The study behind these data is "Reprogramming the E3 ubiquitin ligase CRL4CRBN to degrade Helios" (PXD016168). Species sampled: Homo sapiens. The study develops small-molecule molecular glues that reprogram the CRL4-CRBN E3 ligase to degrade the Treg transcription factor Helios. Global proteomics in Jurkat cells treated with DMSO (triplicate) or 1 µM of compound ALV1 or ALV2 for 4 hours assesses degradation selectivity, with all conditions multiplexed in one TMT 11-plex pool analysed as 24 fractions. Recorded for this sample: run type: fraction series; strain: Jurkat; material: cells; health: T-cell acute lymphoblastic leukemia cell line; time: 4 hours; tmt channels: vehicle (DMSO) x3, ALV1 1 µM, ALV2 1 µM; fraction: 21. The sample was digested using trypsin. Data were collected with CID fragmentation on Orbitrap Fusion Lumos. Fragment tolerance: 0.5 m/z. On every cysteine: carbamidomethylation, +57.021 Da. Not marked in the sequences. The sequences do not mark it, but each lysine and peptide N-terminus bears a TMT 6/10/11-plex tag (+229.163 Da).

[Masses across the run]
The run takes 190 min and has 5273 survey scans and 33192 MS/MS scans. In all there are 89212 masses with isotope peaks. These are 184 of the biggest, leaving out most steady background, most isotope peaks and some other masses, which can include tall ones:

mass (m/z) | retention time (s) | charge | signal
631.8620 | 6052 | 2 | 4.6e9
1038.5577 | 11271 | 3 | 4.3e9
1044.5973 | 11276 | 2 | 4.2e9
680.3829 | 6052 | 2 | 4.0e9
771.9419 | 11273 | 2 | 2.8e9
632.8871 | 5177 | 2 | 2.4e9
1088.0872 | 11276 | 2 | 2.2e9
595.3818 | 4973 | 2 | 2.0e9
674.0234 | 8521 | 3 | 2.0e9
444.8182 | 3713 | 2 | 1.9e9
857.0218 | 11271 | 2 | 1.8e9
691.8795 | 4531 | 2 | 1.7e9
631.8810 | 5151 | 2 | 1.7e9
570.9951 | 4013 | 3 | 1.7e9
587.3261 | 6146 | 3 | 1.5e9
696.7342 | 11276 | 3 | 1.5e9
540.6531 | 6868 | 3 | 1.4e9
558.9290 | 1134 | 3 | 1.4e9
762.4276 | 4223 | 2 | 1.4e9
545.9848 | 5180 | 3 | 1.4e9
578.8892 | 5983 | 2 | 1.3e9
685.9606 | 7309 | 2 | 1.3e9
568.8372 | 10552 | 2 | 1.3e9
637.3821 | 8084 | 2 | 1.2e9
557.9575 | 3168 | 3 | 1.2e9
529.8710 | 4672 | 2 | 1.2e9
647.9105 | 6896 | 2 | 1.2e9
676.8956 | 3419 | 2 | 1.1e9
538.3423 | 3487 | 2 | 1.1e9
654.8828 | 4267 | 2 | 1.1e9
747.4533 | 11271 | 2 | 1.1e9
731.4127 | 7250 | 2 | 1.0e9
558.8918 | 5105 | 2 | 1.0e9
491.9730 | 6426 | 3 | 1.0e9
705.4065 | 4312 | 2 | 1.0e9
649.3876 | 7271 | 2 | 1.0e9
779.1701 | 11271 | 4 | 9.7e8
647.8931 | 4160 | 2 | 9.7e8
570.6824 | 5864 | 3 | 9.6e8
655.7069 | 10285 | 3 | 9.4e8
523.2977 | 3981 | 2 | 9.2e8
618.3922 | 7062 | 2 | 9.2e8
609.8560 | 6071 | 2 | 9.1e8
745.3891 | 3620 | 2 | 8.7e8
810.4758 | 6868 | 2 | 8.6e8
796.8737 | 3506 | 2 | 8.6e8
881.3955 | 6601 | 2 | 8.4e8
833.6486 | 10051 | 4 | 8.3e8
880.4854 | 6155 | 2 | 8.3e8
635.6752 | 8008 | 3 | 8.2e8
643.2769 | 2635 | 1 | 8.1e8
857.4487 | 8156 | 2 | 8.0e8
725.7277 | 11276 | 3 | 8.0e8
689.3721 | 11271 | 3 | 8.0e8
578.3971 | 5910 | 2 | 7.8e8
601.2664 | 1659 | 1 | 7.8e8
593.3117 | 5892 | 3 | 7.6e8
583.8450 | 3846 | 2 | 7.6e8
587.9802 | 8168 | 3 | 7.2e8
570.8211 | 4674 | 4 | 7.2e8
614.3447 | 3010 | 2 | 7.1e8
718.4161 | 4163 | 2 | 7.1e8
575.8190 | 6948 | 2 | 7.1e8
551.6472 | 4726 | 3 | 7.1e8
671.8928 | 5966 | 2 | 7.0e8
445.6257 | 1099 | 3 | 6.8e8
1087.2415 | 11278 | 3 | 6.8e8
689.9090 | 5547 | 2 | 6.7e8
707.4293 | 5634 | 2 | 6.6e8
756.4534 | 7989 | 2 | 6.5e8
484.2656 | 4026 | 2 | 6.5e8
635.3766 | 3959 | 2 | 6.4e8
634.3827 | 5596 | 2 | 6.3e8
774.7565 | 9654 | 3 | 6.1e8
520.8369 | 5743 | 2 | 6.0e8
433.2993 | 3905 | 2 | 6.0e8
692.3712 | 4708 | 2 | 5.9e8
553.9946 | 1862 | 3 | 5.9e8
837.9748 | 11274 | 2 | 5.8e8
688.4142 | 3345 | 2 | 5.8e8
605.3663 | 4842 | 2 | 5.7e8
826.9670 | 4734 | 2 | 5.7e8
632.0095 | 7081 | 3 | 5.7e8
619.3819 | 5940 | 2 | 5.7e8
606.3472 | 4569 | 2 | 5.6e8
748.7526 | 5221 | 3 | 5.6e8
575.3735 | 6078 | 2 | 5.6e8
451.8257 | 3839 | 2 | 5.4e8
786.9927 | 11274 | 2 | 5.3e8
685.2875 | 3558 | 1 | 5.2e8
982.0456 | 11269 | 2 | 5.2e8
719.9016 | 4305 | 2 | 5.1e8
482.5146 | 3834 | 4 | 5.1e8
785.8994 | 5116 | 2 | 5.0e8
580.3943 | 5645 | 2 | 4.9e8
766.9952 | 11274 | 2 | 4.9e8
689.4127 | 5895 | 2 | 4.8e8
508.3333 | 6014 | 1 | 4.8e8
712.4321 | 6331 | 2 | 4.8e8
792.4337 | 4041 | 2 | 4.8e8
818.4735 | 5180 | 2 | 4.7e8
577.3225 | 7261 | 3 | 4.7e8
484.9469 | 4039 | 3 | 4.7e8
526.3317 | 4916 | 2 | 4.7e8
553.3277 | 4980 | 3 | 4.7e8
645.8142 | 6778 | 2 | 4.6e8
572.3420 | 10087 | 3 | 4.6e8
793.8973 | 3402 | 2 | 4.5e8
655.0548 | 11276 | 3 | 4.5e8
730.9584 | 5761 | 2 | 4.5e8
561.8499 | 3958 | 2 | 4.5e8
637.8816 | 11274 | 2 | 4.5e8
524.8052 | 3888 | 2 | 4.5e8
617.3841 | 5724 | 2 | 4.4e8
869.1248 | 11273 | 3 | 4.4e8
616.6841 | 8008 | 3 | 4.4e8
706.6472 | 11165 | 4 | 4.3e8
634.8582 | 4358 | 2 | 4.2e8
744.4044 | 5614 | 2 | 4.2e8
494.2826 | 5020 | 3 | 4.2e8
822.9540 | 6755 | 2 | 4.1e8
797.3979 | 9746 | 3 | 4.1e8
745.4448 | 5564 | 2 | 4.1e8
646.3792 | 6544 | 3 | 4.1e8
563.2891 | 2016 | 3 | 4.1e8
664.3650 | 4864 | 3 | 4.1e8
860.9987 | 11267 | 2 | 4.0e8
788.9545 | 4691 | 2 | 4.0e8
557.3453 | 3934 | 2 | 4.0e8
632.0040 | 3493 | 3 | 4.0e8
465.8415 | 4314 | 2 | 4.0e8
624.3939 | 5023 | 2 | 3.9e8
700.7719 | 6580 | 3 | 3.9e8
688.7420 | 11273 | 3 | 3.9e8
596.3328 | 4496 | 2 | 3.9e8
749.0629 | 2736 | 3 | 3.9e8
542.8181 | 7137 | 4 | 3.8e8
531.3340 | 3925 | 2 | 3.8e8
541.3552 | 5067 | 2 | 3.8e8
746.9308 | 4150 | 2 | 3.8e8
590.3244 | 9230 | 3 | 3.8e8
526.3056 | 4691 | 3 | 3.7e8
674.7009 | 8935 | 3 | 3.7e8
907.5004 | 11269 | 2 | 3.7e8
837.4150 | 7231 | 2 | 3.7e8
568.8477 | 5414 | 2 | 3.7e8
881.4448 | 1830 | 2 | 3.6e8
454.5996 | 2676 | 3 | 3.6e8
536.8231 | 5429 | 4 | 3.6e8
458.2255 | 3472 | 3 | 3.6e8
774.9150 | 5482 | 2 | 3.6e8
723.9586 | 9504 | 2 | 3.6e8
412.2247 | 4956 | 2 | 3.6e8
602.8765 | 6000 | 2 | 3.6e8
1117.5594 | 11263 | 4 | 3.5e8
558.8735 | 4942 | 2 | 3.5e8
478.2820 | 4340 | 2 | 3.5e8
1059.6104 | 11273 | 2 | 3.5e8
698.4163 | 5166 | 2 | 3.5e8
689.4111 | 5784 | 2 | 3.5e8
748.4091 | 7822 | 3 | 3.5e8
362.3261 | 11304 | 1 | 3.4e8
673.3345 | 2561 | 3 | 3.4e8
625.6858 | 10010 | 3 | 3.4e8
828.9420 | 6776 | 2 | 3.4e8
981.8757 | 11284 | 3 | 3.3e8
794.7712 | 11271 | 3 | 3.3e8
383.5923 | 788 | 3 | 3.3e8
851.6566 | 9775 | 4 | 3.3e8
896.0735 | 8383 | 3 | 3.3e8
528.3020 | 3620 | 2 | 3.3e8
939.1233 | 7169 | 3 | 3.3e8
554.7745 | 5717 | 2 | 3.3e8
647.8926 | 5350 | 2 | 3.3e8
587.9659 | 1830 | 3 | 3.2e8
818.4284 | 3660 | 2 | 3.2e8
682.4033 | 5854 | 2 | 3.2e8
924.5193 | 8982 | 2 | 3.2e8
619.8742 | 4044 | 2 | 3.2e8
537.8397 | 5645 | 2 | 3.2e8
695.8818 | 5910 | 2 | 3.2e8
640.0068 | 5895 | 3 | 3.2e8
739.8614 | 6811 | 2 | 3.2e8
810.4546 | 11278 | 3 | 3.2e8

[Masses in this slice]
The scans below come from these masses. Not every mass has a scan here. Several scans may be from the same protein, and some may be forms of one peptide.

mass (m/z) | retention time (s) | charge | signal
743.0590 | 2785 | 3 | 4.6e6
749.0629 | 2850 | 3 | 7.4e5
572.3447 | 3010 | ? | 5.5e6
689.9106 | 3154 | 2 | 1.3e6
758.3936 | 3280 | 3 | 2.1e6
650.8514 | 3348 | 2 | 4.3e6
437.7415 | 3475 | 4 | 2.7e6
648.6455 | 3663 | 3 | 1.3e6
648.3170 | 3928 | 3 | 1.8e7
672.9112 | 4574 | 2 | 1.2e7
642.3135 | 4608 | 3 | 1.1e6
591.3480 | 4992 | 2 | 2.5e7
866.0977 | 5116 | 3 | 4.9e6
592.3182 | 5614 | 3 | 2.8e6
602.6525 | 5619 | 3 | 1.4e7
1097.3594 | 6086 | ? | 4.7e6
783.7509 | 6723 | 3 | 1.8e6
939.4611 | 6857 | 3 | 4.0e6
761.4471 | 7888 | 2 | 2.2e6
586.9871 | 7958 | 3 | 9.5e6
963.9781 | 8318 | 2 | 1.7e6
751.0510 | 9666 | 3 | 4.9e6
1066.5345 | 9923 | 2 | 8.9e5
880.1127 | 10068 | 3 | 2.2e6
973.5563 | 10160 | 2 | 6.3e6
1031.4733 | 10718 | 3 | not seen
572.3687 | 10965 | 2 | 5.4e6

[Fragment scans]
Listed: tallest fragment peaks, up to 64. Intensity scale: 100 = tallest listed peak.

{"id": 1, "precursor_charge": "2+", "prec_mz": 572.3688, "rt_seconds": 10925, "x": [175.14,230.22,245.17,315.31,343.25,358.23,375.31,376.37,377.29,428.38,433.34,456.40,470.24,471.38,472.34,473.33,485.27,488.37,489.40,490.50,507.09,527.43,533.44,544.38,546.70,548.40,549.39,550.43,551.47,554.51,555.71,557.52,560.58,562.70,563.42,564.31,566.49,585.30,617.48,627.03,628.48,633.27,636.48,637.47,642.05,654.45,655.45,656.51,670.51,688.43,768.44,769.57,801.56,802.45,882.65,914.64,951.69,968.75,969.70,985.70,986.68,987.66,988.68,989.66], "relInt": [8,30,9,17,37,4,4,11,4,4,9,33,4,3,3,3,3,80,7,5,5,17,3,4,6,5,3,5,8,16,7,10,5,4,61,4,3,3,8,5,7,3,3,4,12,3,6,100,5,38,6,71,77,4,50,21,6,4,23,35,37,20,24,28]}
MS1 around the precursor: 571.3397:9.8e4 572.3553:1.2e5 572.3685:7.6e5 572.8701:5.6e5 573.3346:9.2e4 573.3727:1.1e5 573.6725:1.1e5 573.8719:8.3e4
Putative peptide: LIAELLSR
ID confidence: good
Alternatives: ILAEILSR - speculative
I/L variants: identical fragment masses.
Protein: A-kinase anchor protein 17A (AKAP17A, Q02040) (or a close relative)
Ion assignments, taking the likeliest candidate: 175.14: y1 | 245.17: y2-17 | 315.31: a1 | 343.25: b1 | 358.23: y3-17 | 375.31: y3 | 428.38: a2 | 456.40: b2 | 488.37: y4 | 489.40: y4 iso1 | 527.43: b3 | 563.42: prec-18^2 | 617.48: y5 | 628.48: a4 | 656.51: b4 | 670.51: y6-18 | 688.43: y6 | 769.57: b5 | 801.56: y7 | 802.45: y7 iso1 | 882.65: b6 | 951.69: b7-18 | 969.70: b7

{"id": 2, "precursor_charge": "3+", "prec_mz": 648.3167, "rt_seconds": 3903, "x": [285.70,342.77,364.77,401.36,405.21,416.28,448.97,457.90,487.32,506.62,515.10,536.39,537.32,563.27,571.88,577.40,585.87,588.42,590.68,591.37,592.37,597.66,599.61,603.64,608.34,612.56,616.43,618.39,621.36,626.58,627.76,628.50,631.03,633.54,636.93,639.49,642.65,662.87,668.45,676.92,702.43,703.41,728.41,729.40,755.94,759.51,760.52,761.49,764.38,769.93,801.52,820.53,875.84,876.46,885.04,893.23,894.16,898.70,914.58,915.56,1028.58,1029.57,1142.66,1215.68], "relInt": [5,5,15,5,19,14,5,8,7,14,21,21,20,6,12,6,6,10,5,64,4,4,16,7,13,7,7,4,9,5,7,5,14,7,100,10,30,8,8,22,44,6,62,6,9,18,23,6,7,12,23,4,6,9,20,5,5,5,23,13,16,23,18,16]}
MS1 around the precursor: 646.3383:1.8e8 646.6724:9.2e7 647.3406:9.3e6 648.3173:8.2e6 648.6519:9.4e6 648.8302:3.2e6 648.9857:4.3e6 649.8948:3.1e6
Putative peptide: ADATNVNNWHWTER
ID confidence: firm
Protein: Activator of 90 kDa heat shock protein ATPase homolog 1 (AHSA1, O95433)
Ion assignments: 364.77: y5^2 | 405.21: y3 | 416.28: b2 | 457.90: y6^2 | 487.32: b3 | 515.10: y7^2 | 571.88: y8^2 | 588.42: b4 | 591.37: y4 | 592.37: y4 iso1 | 599.61: b9-18^2 | 608.34: b9^2 | 621.36: y9^2 | 642.65: prec-18^3 | 676.92: b10^2 | 702.43: b5 | 703.41: b5 iso1 | 728.41: y5 | 729.40: y5 iso1 | 764.38: y12^2 | 769.93: b11^2 | 801.52: b6 | 820.53: b12^2 | 885.04: b13^2 | 914.58: y6 | 1028.58: y7 | 1029.57: b8 | 1142.66: y8 | 1215.68: b9

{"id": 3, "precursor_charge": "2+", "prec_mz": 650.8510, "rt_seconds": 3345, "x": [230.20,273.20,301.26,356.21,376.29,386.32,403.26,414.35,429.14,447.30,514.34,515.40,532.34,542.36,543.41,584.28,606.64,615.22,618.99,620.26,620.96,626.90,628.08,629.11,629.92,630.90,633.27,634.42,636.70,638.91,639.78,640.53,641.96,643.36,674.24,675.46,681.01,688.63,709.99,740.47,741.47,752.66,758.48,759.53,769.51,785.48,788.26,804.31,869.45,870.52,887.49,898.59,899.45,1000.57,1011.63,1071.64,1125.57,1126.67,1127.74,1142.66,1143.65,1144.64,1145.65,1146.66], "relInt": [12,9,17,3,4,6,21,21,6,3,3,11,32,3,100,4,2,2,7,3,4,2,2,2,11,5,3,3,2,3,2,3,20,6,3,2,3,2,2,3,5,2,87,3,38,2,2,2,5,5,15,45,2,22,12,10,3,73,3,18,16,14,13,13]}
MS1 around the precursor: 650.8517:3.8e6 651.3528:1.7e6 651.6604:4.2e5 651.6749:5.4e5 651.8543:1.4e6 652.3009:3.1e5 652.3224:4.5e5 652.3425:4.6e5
Putative peptide: ALEPEELDR
ID confidence: firm
Protein: Necdin (NDN, Q99608)
Ion assignments: 273.20: y2-17 or a1 | 301.26: b1 | 403.26: y3 | 414.35: b2 | 514.34: y4-18 | 515.40: a3 | 532.34: y4 | 543.41: b3 | 640.53: b4 | 641.96: prec-18^2 | 643.36: y5-18 | 740.47: y6-18 | 758.48: y6 | 759.53: y6 iso1 | 769.51: b5 | 869.45: y7-18 | 887.49: y7 | 898.59: b6 | 899.45: b6 iso1 | 1000.57: y8 | 1011.63: b7 | 1126.67: b8 | 1127.74: b8 iso1

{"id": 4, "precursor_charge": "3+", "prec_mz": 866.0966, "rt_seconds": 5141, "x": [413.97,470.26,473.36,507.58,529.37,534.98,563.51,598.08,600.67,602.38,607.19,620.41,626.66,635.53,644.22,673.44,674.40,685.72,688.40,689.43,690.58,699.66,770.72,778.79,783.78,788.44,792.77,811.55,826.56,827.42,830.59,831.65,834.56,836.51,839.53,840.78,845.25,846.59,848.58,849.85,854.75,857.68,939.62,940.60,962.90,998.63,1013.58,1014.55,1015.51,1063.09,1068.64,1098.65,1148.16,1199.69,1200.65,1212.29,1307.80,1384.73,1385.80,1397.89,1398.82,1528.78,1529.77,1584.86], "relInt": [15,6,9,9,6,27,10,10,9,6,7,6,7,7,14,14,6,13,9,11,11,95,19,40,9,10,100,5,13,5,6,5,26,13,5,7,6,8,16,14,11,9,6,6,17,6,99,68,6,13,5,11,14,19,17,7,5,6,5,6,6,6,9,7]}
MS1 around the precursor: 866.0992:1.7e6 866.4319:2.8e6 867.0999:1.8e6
Putative peptide: TVVCHLEGSGQWPQDAEAVQR
ID confidence: firm
Protein: Nucleolar protein 6 (NOL6, Q9H6R4)
Ion assignments: 413.97: b5^2 | 470.26: b6^2 | 473.36: y4 | 507.58: y9^2 | 529.37: b3 | 534.98: b7^2 | 563.51: b8^2 | 600.67: y10^2 | 602.38: y5 | 635.53: b10^2 | 673.44: y6 | 674.40: y6 iso1 | 689.43: b4 | 690.58: b11-18^2 | 699.66: b11^2 | 788.44: y7 | 792.77: b12^2 | 826.56: b5 | 827.42: b5 iso1 | 939.62: b6 | 962.90: b15^2 | 1013.58: y9 | 1014.55: y9 iso1 | 1068.64: b7 | 1199.69: y10 | 1200.65: y10 iso1 | 1384.73: y12 | 1385.80: y12 iso1 | 1397.89: b11 | 1398.82: b11 iso1 | 1528.78: y14

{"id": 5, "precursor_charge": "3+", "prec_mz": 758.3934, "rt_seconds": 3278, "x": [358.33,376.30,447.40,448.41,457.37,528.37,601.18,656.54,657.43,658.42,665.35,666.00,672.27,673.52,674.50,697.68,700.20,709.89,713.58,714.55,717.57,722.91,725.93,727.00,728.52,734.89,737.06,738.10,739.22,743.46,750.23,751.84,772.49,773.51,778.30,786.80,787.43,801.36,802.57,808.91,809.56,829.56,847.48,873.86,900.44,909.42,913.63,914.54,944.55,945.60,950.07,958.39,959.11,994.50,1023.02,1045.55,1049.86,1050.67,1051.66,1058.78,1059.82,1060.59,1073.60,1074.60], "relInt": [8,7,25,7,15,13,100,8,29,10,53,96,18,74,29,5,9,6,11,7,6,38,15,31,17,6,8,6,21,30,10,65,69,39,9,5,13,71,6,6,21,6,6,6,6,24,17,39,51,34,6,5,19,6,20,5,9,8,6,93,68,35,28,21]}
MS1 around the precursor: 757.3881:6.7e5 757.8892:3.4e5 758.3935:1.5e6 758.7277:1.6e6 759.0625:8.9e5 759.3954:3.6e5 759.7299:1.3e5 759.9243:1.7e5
Putative peptide: GAVAEDGDELRT(+27.99)EPEAK
ID confidence: good
Protein: DNA repair nuclease/redox regulator APEX1 (APEX1, P27695)
Ion assignments: 358.33: b2 | 376.30: y1 | 447.40: y2 | 448.41: y2 iso1 | 457.37: b3 | 528.37: b4 | 601.18: y8^2 | 657.43: b5 | 658.42: b5 iso1 | 665.35: y9^2 | 672.27: b11^2 | 673.52: y4 | 674.50: y4 iso1 | 722.91: y10^2 | 772.49: b6 | 773.51: b6 iso1 | 801.36: b13^2 | 808.91: y12^2 | 829.56: b7 | 909.42: y14^2 | 944.55: b8 | 945.60: b8 iso1 | 1073.60: b9 | 1074.60: b9 iso1

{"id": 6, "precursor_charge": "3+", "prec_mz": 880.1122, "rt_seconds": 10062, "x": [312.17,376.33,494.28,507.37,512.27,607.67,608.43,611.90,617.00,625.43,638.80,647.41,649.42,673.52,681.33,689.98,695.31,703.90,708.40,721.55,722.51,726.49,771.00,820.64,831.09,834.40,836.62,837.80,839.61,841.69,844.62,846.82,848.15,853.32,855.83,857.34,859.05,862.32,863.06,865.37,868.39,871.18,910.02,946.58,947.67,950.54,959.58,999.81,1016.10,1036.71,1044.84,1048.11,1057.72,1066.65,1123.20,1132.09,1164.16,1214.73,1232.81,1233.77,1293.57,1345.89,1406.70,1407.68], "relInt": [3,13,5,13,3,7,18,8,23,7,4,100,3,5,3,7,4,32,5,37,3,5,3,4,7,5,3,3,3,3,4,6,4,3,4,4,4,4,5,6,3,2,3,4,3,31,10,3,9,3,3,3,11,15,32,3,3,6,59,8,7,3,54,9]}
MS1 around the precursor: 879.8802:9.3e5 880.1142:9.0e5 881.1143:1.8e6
Putative peptide: CCVGQCNNAIPVDTVLTMK
ID confidence: firm
Protein: F-box DNA helicase 1 (FBH1, Q8NFZ0)
Ion assignments: 376.33: y1 | 507.37: y2 | 608.43: y3 | 617.00: y9^2 | 647.41: b9^2 | 649.42: b3 | 673.52: y10^2 | 703.90: b10^2 | 721.55: y4 | 722.51: y4 iso1 | 820.64: y5 | 834.40: b5 | 910.02: b14^2 | 950.54: b15-18^2 | 959.58: b15^2 | 1016.10: b16^2 | 1036.71: y7 | 1057.72: b17-18^2 | 1066.65: b17^2 | 1123.20: b18-18^2 | 1132.09: b18^2 | 1214.73: y9-18 | 1232.81: y9 | 1233.77: y9 iso1 | 1293.57: b9 | 1345.89: y10 | 1406.70: b10 | 1407.68: b10 iso1

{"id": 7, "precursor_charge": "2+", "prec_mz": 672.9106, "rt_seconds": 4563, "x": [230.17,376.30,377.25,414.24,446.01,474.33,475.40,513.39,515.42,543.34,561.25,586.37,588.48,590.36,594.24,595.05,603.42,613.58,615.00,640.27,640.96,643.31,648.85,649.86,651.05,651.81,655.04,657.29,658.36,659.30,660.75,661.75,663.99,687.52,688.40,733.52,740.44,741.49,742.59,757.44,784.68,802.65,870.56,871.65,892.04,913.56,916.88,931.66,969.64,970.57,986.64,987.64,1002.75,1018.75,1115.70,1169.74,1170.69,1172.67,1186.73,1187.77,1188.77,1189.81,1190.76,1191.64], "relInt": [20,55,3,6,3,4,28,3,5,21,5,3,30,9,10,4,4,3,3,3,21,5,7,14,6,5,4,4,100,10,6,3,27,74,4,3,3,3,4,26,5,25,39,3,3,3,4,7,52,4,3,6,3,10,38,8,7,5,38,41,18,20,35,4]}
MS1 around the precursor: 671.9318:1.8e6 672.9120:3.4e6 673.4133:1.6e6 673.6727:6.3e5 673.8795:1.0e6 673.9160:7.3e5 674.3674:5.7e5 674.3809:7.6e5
Putative peptide: PSEDVLVK
ID confidence: firm
Protein: A-kinase anchor protein 17A (AKAP17A, Q02040)
Ion assignments: 376.30: y1 | 377.25: y1 iso1 | 414.24: b2 | 475.40: y2 | 515.42: a3 | 543.34: b3 | 588.48: y3 | 640.27: b4-18 | 658.36: b4 | 659.30: b4 iso1 | 663.99: prec-18^2 | 687.52: y4 | 688.40: y4 iso1 | 757.44: b5 | 802.65: y5 | 870.56: b6 | 871.65: b6 iso1 | 913.56: y6-18 | 931.66: y6 | 969.64: b7 | 970.57: b7 iso1 | 1018.75: y7

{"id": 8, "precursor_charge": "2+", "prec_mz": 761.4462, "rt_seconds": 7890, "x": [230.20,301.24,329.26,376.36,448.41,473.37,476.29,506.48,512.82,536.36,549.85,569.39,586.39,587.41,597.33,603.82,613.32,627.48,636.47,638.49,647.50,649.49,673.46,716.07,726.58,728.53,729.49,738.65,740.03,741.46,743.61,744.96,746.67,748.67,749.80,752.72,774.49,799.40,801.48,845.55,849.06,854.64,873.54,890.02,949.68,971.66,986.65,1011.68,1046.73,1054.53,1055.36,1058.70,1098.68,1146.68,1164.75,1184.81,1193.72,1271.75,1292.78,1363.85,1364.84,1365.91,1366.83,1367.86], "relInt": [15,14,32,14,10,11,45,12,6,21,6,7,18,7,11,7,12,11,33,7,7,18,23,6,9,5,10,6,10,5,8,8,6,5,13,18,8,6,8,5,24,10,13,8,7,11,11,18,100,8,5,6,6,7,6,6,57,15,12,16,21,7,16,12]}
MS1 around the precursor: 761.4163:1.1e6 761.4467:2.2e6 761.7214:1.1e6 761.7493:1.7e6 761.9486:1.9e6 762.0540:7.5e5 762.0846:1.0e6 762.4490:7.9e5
Putative peptide: VFPSNVICK
ID confidence: firm
Protein: F-box DNA helicase 1 (FBH1, Q8NFZ0)
Ion assignments: 301.24: a1 | 329.26: b1 | 376.36: y1 | 448.41: a2 | 476.29: b2 | 536.36: y2 | 597.33: y8^2 | 649.49: y3 | 752.72: prec-18^2 | 774.49: b5 | 873.54: b6 | 949.68: y6 | 986.65: b7 | 1046.73: y7 | 1146.68: b8 | 1193.72: y8

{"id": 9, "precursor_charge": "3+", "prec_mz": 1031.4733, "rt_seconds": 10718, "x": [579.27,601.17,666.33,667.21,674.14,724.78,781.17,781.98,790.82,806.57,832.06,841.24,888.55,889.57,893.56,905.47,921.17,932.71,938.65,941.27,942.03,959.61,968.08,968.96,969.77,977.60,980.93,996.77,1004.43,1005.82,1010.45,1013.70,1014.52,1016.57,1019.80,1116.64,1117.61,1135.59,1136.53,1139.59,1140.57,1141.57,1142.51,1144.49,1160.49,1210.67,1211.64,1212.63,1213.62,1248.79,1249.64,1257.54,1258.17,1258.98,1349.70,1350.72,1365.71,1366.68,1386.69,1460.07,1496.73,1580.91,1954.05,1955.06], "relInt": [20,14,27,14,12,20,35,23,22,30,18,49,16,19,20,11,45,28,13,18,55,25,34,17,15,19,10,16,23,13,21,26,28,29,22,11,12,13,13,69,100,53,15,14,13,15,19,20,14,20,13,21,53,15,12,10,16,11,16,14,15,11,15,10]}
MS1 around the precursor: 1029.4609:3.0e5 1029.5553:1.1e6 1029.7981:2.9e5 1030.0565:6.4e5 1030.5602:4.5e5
Putative peptide: EAQNTCAMLTTFNEIDMSNIQEM(+15.99)R
ID confidence: good
Protein: Dihydrolipoyllysine-residue succinyltransferase component of 2-oxoglutarate dehydrogenase complex, mitochondrial (DLST, P36957)
Ion assignments: 579.27: y4 | 806.57: y6 | 893.56: y7 | 921.17: b14^2 | 977.60: b15^2 | 1004.43: b7 | 1117.61: b8-18 | 1135.59: b8 | 1139.59: y9 | 1144.49: b18^2 | 1160.49: y19^2 | 1248.79: b9 or b20-18^2 | 1257.54: b20^2 | 1349.70: b10 | 1350.72: b10 iso1 | 1460.07: b23^2 | 1954.05: b15 | 1955.06: b15 iso1

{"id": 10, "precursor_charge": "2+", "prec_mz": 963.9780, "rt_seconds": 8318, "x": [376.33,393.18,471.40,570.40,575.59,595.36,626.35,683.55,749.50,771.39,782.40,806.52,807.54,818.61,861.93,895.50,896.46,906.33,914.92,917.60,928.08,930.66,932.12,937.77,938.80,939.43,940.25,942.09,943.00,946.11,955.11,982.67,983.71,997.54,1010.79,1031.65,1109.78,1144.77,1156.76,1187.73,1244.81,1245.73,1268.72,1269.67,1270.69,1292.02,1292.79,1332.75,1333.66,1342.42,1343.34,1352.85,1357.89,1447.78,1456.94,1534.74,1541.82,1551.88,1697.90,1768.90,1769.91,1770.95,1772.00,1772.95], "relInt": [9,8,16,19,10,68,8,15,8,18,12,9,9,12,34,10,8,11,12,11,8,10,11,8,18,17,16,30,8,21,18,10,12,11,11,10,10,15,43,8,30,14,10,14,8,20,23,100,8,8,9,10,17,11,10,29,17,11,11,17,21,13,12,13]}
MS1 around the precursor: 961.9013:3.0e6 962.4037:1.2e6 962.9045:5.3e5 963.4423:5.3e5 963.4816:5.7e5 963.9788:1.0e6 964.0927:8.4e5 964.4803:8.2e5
Putative peptide: YSDSTFTFTYVGGPR
ID confidence: firm
Protein: Protein mono-ADP-ribosyltransferase PARP8 (PARP8, Q8N3A8)
Ion assignments: 393.18: b1 | 595.36: b3 | 749.50: y7 | 930.66: b6 | 955.11: prec-18^2 | 997.54: y9 | 1031.65: b7 | 1144.77: y10 | 1245.73: y11 | 1332.75: y12 | 1333.66: y12 iso1 | 1447.78: y13 | 1534.74: y14 | 1541.82: b11

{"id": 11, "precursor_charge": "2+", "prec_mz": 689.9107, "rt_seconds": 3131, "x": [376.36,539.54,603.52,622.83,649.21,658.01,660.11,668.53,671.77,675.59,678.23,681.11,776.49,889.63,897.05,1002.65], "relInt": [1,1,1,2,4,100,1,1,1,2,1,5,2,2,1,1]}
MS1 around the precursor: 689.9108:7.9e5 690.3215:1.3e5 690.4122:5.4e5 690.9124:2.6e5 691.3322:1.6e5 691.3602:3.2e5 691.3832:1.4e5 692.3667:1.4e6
Putative peptide: M(+15.99)LLTNNAK
ID confidence: good
Alternatives: M(+15.99)LLDERK - speculative
The fragments do not clearly separate these candidates.
Protein: Integrator complex subunit 2 (INTS2, Q9H0H0)
Ion assignments, taking the likeliest candidate: 376.36: y1 | 681.11: prec-18^2

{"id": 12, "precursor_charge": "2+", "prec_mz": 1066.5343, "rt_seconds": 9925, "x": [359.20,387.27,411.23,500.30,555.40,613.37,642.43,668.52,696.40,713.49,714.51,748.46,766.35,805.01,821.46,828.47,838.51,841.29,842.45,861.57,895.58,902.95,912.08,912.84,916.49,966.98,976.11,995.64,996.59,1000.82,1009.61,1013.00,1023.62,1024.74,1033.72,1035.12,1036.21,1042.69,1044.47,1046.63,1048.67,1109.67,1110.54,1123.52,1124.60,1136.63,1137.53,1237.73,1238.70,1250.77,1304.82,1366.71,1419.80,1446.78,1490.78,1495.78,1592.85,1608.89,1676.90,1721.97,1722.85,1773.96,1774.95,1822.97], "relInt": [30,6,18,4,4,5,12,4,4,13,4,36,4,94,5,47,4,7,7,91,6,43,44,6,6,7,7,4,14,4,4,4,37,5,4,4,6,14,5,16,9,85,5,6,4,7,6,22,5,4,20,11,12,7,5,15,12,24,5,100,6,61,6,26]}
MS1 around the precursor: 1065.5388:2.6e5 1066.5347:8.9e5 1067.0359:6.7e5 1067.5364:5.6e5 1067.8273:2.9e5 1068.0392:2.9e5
Putative peptide: EPGEADPAIQEELITQY
ID confidence: firm
Protein: Tubulin-specific chaperone D (TBCD, Q9BTW9)
Ion assignments: 359.20: b1 | 411.23: y3 | 642.43: b4 | 696.40: b5-17 | 713.49: b5 | 714.51: b5 iso1 | 748.46: y6-18 | 766.35: y6 | 828.47: b6 | 895.58: y7 | 996.59: b8 | 1023.62: y8 | 1024.74: y8 iso1 | 1109.67: b9 | 1110.54: b9 iso1 | 1136.63: y9 | 1137.53: y9 iso1 | 1237.73: b10 | 1238.70: b10 iso1 | 1304.82: y11 | 1366.71: b11 | 1419.80: y12 | 1490.78: y13 | 1495.78: b12 | 1608.89: b13 | 1676.90: y15 | 1721.97: b14 | 1722.85: b14 iso1 | 1773.96: y16 | 1774.95: y16 iso1 | 1822.97: b15

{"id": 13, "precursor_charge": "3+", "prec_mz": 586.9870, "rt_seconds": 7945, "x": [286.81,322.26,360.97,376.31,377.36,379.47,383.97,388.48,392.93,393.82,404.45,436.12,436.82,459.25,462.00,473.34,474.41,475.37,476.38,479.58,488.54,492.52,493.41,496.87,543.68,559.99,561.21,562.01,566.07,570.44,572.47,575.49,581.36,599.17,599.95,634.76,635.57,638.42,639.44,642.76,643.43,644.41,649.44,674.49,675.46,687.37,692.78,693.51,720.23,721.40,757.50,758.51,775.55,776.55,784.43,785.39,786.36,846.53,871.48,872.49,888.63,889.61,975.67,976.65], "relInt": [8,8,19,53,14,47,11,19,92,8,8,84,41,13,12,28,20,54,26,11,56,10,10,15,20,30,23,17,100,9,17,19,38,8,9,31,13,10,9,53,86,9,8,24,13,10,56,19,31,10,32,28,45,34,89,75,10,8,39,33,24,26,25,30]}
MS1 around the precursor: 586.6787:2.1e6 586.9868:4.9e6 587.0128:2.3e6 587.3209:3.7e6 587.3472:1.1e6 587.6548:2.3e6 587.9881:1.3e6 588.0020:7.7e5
Putative peptide: LLSMTLSPDLHM(+15.99)R
ID confidence: firm
Protein: Tubulin-specific chaperone D (TBCD, Q9BTW9)
Ion assignments: 286.81: y4^2 | 322.26: y2 | 392.93: y6^2 | 436.12: y7^2 or b6-18^2 | 459.25: y3 | 479.58: b7-18^2 | 488.54: b7^2 | 572.47: y4 | 581.36: prec-18^3 | 674.49: b4 | 675.46: b4 iso1 | 687.37: y5 | 757.50: b5-18 | 775.55: b5 | 784.43: y6 | 871.48: y7 | 888.63: b6 | 975.67: b7

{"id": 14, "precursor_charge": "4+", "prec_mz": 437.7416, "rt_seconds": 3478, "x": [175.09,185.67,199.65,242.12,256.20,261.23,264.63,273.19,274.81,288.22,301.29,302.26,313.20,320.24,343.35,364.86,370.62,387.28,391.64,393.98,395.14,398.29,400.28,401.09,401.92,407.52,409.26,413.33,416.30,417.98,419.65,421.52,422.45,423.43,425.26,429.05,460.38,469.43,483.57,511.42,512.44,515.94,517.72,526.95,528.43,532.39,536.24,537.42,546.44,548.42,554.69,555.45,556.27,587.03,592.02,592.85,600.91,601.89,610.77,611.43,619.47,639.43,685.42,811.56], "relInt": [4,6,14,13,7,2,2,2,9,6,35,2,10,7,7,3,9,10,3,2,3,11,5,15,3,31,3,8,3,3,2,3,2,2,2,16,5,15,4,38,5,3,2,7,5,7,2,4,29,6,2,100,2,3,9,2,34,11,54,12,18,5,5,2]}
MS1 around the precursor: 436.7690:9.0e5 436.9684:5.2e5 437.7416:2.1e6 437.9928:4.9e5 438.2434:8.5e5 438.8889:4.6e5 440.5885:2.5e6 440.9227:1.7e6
Putative peptide: APLQGDHN(+0.98)HLFIR
ID confidence: good
Protein: RNA polymerase-associated protein LEO1 (LEO1, Q8WVC0)
Ion assignments: 175.09: y1 | 199.65: b2^2 | 274.81: y4^2 | 288.22: y2 | 301.29: b1 | 398.29: b2 | 401.09: y6^2 or b9^3 | 469.43: y7^2 | 511.42: b3 | 512.44: b3 iso1 | 526.95: y8^2 | 532.39: b8^2 | 546.44: y9-18^2 | 548.42: y4 | 555.45: y9^2 | 592.02: b9-18^2 | 600.91: b9^2 | 611.43: a4 | 619.47: y10^2 | 639.43: b4 | 685.42: y5 | 811.56: b6

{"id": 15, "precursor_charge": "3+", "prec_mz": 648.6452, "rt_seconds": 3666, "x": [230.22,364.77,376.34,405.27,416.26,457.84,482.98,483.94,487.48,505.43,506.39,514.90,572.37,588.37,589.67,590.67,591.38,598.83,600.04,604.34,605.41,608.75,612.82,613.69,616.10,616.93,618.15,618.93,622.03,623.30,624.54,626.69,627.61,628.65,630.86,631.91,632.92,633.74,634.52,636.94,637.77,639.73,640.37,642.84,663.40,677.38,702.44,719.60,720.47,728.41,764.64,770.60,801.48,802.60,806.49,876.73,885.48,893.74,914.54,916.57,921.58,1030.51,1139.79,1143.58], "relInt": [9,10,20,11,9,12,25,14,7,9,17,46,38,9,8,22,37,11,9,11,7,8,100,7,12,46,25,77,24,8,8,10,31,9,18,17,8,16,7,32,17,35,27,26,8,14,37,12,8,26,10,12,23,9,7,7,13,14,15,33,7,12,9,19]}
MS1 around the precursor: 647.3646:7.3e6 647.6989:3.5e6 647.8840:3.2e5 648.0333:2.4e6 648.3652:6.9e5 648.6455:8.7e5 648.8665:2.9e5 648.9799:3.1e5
Against scan 2, the neutral mass is about 0.99 Da heavier. Shared peaks include scan 2's y3, y4, y5, y5^2, y6, y6^2, y7^2 and y8^2.
Putative peptide: ADATNVN(+0.98)NWHWTER
ID confidence: good
Alternatives: ADATNVNN(+0.98)WHWTER - speculative
Same sequence; the site is what is uncertain.
Protein: Activator of 90 kDa heat shock protein ATPase homolog 1 (AHSA1, O95433)
Ion assignments, taking the likeliest candidate: 364.77: y5^2 | 405.27: y3 | 416.26: b2 | 457.84: y6^2 | 487.48: b3 | 514.90: y7^2 | 572.37: y8^2 | 588.37: b4 | 591.38: y4 | 608.75: b9^2 | 612.82: y9-18^2 | 622.03: y9^2 | 642.84: prec-18^3 | 677.38: b10^2 | 702.44: b5 | 728.41: y5 | 770.60: b11^2 | 801.48: b6 | 802.60: b6 iso1 | 885.48: b13^2 | 914.54: y6 | 916.57: b7 | 1030.51: b8 | 1143.58: y8

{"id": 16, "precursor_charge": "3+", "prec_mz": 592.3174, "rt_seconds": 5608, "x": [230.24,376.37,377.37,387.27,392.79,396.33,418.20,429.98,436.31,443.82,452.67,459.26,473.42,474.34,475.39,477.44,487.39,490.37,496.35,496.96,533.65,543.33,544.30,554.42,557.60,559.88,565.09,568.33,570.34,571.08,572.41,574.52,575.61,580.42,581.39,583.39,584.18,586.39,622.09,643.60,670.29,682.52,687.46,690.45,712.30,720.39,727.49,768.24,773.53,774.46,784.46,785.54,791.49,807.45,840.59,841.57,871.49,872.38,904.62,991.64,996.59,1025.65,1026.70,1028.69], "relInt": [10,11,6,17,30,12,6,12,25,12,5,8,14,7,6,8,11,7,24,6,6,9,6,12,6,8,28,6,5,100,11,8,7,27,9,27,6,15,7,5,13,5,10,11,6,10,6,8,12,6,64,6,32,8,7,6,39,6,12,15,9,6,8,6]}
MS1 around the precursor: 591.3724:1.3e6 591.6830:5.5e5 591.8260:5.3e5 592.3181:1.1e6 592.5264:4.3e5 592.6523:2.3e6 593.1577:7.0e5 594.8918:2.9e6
Against scan 13, this peptide measures about 15.99 Da heavier. Recurring here: scan 13's y3, y4, y5, y6, y6^2 and y7. Shifted by that mass, divided by the ion's charge: scan 13's b4 to 690.45, b5 to 791.49, b6 to 904.62, b7 to 991.64, b7^2 to 496.35.
Putative peptide: LLSM(+15.99)TLSPDLHM(+15.99)R
ID confidence: firm
Protein: Tubulin-specific chaperone D (TBCD, Q9BTW9)
Ion assignments: 230.24: y3^2 | 392.79: y6^2 | 436.31: y7^2 | 443.82: b6-18^2 | 459.26: y3 | 487.39: b7-18^2 | 496.35: b7^2 | 543.33: y9^2 or b3 | 554.42: y4-18 | 572.41: y4 | 586.39: prec-18^3 | 687.46: y5 | 690.45: b4 | 727.49: b11^2 | 773.53: b5-18 | 774.46: b5-18 iso1 | 784.46: y6 | 785.54: y6 iso1 | 791.49: b5 | 871.49: y7 | 872.38: y7 iso1 | 904.62: b6 | 991.64: b7

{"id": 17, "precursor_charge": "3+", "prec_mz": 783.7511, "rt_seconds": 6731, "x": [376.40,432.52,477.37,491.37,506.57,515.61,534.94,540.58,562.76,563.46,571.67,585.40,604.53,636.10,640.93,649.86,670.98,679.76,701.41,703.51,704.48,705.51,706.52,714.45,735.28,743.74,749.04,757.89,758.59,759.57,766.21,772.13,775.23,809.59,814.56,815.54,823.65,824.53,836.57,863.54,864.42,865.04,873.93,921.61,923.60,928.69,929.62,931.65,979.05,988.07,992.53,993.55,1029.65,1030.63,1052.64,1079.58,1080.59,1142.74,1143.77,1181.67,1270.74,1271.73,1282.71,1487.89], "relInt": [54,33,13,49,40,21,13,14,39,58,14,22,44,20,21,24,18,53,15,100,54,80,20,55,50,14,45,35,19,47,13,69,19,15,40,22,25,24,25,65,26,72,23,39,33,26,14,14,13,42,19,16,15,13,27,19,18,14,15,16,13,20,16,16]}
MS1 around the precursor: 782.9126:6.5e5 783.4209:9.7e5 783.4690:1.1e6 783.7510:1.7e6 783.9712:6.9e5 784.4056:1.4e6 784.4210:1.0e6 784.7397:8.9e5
Putative peptide: NIEGATLTLQSECPETK
ID confidence: firm
Protein: Metal regulatory transcription factor 1 (MTF1, Q14872)
Ion assignments: 376.40: y1 | 432.52: y5^2 | 477.37: y2 | 506.57: b8-18^2 | 515.61: b8^2 | 540.58: y7^2 | 604.53: y8^2 | 636.10: b10^2 | 679.76: b11^2 | 703.51: y4 | 704.48: y4 iso1 | 714.45: b5 | 735.28: b12-18^2 | 809.59: y12-18^2 | 863.54: y5 | 864.42: y5 iso1 | 928.69: b7 | 929.62: b7 iso1 | 992.53: y6 | 1029.65: b8 | 1079.58: y7 | 1142.74: b9 | 1270.74: b10

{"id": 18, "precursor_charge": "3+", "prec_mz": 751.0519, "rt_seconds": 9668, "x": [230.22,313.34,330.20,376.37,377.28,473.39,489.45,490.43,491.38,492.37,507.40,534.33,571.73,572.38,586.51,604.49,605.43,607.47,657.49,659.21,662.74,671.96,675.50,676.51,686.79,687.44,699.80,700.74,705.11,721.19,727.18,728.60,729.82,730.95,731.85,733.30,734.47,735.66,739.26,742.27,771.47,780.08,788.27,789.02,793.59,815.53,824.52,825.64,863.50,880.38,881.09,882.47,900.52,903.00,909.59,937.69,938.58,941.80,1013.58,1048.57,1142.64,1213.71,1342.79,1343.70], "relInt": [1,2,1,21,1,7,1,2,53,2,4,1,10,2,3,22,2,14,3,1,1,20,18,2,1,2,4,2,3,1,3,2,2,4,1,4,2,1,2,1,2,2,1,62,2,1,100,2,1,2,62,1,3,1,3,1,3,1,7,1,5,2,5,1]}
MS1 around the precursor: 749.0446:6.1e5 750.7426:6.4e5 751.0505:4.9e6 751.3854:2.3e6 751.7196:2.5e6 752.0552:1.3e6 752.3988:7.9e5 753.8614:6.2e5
Putative peptide: DPEAEEIEAEYAALDK
ID confidence: firm
Protein: Ankyrin repeat and IBR domain-containing protein 1 (ANKIB1, Q9P2G1)
Ion assignments: 376.37: y1 | 377.28: y1 iso1 | 473.39: y2-18 | 491.38: y2 | 492.37: y2 iso1 | 507.40: b7^2 | 571.73: b8^2 | 586.51: y3-18 | 604.49: y3 | 605.43: y3 iso1 | 607.47: b9^2 | 657.49: y4-18 | 671.96: b10^2 | 675.50: y4 | 676.51: y4 iso1 | 728.60: y5-18 | 780.08: b12-18^2 | 789.02: b12^2 | 824.52: b13^2 | 881.09: b14^2 | 900.52: b6 | 909.59: y6 | 938.58: b15^2 | 1013.58: b7 | 1142.64: b8 | 1213.71: b9 | 1342.79: b10 | 1343.70: b10 iso1

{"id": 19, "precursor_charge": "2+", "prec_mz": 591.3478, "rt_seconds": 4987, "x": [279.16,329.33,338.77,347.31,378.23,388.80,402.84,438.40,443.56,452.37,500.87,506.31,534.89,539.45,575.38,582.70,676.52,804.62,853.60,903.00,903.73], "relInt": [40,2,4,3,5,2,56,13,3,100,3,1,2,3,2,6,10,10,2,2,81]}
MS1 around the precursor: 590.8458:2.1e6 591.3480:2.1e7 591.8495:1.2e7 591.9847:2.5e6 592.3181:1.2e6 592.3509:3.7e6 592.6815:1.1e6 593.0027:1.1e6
Putative peptide: VPLHQVPY
ID confidence: firm
Protein: Nucleolar protein 6 (NOL6, Q9H6R4)
Ion assignments: 279.16: y2 | 329.33: b1 | 338.77: b4^2 | 378.23: y3 | 402.84: b5^2 | 452.37: b6^2 | 500.87: b7^2 | 506.31: y4 | 539.45: b3 | 676.52: b4 | 804.62: b5 | 853.60: y7 | 903.73: b6

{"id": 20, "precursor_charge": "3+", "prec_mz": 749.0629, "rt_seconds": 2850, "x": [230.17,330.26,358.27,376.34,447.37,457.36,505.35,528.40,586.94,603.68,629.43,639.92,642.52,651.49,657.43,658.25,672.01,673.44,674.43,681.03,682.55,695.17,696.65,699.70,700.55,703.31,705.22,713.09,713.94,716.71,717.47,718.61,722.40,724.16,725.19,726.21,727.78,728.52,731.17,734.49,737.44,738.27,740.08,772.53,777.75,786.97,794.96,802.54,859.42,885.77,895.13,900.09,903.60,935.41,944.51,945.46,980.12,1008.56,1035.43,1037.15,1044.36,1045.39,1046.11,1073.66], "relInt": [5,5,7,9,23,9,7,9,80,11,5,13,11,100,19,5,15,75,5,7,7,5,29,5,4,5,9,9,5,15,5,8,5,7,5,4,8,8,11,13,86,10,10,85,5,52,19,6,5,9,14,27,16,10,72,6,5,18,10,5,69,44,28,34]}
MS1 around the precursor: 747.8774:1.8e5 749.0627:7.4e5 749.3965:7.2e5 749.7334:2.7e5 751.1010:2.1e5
Compared with scan 5, the neutral mass is about 27.99 Da lighter. Recurring here: that scan's b4, b5, b6, b9, b11^2, y1, y2 and y4. Shifted by that mass, divided by the ion's charge: that scan's b13^2 to 786.97, y8^2 to 586.94, y9^2 to 651.49, y12^2 to 794.96, y14^2 to 895.13.
Putative peptide: GAVAEDGDELRTEPEAK
ID confidence: firm
Protein: DNA repair nuclease/redox regulator APEX1 (APEX1, P27695)
Ion assignments: 330.26: a2 | 376.34: y1 | 447.37: y2 | 457.36: b3 | 528.40: b4 | 586.94: y8^2 | 629.43: a5 | 642.52: y9-18^2 | 651.49: y9^2 | 657.43: b5 | 658.25: b5 iso1 | 672.01: b11^2 | 673.44: y4 | 674.43: y4 iso1 | 722.40: b12^2 | 728.52: y11-18^2 | 737.44: y11^2 | 772.53: b6 | 786.97: b13^2 | 794.96: y12^2 | 802.54: y5 | 859.42: y13^2 | 895.13: y14^2 | 900.09: b15^2 | 903.60: y6 | 935.41: b16^2 | 944.51: b8 or y15^2 | 980.12: y16^2 | 1073.66: b9

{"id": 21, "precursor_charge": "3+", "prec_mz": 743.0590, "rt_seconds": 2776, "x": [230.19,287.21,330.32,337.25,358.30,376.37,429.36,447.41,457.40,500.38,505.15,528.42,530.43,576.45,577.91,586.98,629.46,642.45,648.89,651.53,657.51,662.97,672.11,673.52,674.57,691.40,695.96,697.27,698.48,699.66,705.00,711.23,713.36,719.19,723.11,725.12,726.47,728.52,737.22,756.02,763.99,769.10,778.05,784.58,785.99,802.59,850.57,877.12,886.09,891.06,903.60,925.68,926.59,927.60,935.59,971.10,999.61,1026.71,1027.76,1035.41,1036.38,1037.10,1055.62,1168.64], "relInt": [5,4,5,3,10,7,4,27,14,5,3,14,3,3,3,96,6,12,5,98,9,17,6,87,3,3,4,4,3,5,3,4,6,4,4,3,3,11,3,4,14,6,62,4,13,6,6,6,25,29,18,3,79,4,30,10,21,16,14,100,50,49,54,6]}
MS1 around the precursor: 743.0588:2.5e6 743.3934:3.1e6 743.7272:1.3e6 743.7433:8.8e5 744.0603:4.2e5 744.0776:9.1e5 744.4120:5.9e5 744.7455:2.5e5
Putative peptide: GAVAEDGDE(-18.01)LRTEPEAK
ID confidence: tentative
Alternatives: GAVAEDGD(-18.01)ELRTEPEAK - tentative
Same sequence; the site is what is uncertain.
Protein: DNA repair nuclease/redox regulator APEX1 (APEX1, P27695)
Ion assignments, taking the likeliest candidate: 287.21: b1 | 330.32: a2 | 337.25: y4^2 | 358.30: b2 | 376.37: y1 | 447.41: y2 | 457.40: b3 | 500.38: a4 | 528.42: b4 | 530.43: y7^2 | 576.45: y3 | 586.98: y8^2 | 629.46: a5 | 642.45: y9^2 | 657.51: b5 | 662.97: b11^2 | 673.52: y4 | 674.57: y4 iso1 | 713.36: b12^2 | 728.52: y11^2 | 778.05: b13^2 | 784.58: y5-18 | 785.99: y12^2 | 802.59: y5 | 850.57: y13^2 | 886.09: y14^2 | 891.06: b15^2 | 903.60: y6 | 926.59: b16^2 | 935.59: y15^2 | 971.10: y16^2 | 1055.62: b9 | 1168.64: b10

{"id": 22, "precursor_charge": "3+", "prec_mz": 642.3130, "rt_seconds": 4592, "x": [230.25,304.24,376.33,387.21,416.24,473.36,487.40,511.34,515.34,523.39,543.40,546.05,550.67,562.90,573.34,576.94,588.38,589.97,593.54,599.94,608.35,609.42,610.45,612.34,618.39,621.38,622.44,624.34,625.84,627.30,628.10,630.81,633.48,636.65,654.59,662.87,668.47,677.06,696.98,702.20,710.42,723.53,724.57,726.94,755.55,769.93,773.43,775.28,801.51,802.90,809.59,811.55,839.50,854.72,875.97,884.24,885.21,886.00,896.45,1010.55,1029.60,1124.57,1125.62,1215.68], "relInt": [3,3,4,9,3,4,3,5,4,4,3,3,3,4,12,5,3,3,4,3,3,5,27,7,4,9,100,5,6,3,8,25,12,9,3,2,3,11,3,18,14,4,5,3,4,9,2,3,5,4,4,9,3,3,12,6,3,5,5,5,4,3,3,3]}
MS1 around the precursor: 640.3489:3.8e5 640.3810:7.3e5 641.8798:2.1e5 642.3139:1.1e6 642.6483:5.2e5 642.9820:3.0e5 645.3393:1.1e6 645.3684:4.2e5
Relative to scan 2, the neutral mass is about 18.01 Da lighter. Shared peaks include that scan's b3, b4, b6, b8, b9, b9^2, b10^2 and b11^2. Moved by the same mass, divided by the ion's charge: that scan's b12^2 to 811.55, b13^2 to 875.97, y3 to 387.21, y4 to 573.34, y5 to 710.42.
Putative peptide: ADATNVNNWHWT(-18.01)ER
ID confidence: good
Alternatives: ADATNVNNWHWTE(-18.01)R - speculative
Same sequence; the site is what is uncertain.
Protein: Activator of 90 kDa heat shock protein ATPase homolog 1 (AHSA1, O95433)
Ion assignments, taking the likeliest candidate: 304.24: y2 | 387.21: y3 | 416.24: b2 | 487.40: b3 | 515.34: b8^2 | 562.90: y8^2 | 573.34: y4 | 588.38: b4 | 608.35: b9^2 | 612.34: y9^2 | 636.65: prec-18^3 | 677.06: b10^2 | 710.42: y5 | 755.55: y12^2 | 769.93: b11^2 | 801.51: b6 | 811.55: b12^2 | 875.97: b13^2 | 896.45: y6 | 1010.55: y7 | 1029.60: b8 | 1124.57: y8 | 1215.68: b9

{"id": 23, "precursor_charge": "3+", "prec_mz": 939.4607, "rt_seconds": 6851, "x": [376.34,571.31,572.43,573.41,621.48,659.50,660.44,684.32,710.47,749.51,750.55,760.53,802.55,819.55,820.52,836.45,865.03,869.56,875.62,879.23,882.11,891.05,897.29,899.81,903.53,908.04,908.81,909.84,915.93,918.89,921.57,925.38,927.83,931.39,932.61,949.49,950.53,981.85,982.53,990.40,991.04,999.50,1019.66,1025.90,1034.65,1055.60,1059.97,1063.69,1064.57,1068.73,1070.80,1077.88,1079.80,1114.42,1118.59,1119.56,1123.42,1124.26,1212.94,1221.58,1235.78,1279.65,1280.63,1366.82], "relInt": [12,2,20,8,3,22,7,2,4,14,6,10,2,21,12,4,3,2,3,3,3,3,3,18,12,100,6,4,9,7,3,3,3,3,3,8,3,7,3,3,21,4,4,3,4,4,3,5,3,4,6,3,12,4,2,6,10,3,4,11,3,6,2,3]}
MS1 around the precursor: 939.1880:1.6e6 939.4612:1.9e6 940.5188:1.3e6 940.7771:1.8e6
Putative peptide: MSDSVSLNTDSSQDTSLCSPVK
ID confidence: firm
Protein: Erbin (ERBIN, Q96RT1)
Ion assignments: 376.34: y1 | 572.43: y3 | 573.41: y3 iso1 | 659.50: y4 | 660.44: y4 iso1 | 749.51: b5 | 750.55: b5 iso1 | 760.53: y12-18^2 | 819.55: y5 | 820.52: y5 iso1 | 836.45: b6 | 899.81: b15^2 | 921.57: a7 | 932.61: y6 | 949.49: b7 | 950.53: b7 iso1 | 991.04: y16^2 | 999.50: b17^2 | 1019.66: y7 | 1034.65: y17^2 | 1063.69: b8 | 1064.57: b8 iso1 | 1079.80: b18^2 | 1123.42: b19^2 | 1235.78: y9 | 1279.65: b10 | 1280.63: b10 iso1 | 1366.82: b11

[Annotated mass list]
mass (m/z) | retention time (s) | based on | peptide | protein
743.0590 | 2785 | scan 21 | GAVAEDGDE(-18.01)LRTEPEAK (site uncertain) | APEX1
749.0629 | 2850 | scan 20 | GAVAEDGDELRTEPEAK | APEX1
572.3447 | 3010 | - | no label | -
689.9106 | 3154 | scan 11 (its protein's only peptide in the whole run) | M(+15.99)LLTNNAK | INTS2 (rests on one peptide)
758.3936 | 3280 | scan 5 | GAVAEDGDELRT(+27.99)EPEAK | APEX1
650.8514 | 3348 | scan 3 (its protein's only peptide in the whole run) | ALEPEELDR | NDN (rests on one peptide)
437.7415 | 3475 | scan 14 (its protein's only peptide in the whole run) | APLQGDHN(+0.98)HLFIR | LEO1 (rests on one peptide)
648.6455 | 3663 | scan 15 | ADATNVN(+0.98)NWHWTER (site uncertain) | AHSA1
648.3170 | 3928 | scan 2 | ADATNVNNWHWTER | AHSA1
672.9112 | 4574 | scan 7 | PSEDVLVK | AKAP17A
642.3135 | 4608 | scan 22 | ADATNVNNWHWT(-18.01)ER (site uncertain) | AHSA1
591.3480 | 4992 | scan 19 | VPLHQVPY | NOL6
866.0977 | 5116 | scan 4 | TVVCHLEGSGQWPQDAEAVQR | NOL6
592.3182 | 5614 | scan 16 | LLSM(+15.99)TLSPDLHM(+15.99)R | TBCD
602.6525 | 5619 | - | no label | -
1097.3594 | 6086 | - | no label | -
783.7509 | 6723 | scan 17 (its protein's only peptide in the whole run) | NIEGATLTLQSECPETK | MTF1 (rests on one peptide)
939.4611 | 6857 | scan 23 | MSDSVSLNTDSSQDTSLCSPVK | ERBIN
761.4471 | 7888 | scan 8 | VFPSNVICK | FBH1
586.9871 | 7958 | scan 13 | LLSMTLSPDLHM(+15.99)R | TBCD
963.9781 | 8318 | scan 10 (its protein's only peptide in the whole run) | YSDSTFTFTYVGGPR | PARP8 (rests on one peptide)
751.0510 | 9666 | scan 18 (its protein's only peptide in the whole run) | DPEAEEIEAEYAALDK | ANKIB1 (rests on one peptide)
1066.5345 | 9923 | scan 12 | EPGEADPAIQEELITQY | TBCD
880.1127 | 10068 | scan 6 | CCVGQCNNAIPVDTVLTMK | FBH1
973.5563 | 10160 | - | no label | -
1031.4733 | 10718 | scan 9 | EAQNTCAMLTTFNEIDMSNIQEM(+15.99)R | DLST
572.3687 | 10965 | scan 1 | LIAELLSR | AKAP17A (or a close relative)

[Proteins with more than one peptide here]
- Scans 1 and 7: 2 peptides of A-kinase anchor protein 17A (AKAP17A, Q02040). These scans cover residues 169-176 and 375-382 of its 695 residues. 1 of the peptides could also come from a close relative.
- Scans 4 and 19: 2 peptides of Nucleolar protein 6 (NOL6, Q9H6R4). These scans cover residues 139-146 and 736-756 of its 1146 residues.
- Scans 6 and 8: 2 peptides of F-box DNA helicase 1 (FBH1, Q8NFZ0). These scans cover residues 501-509 and 963-981 of its 1043 residues.
- Scans 12, 13 and 16: 2 peptides of Tubulin-specific chaperone D (TBCD, Q9BTW9). These scans cover residues 606-618 and 744-760 of its 1192 residues.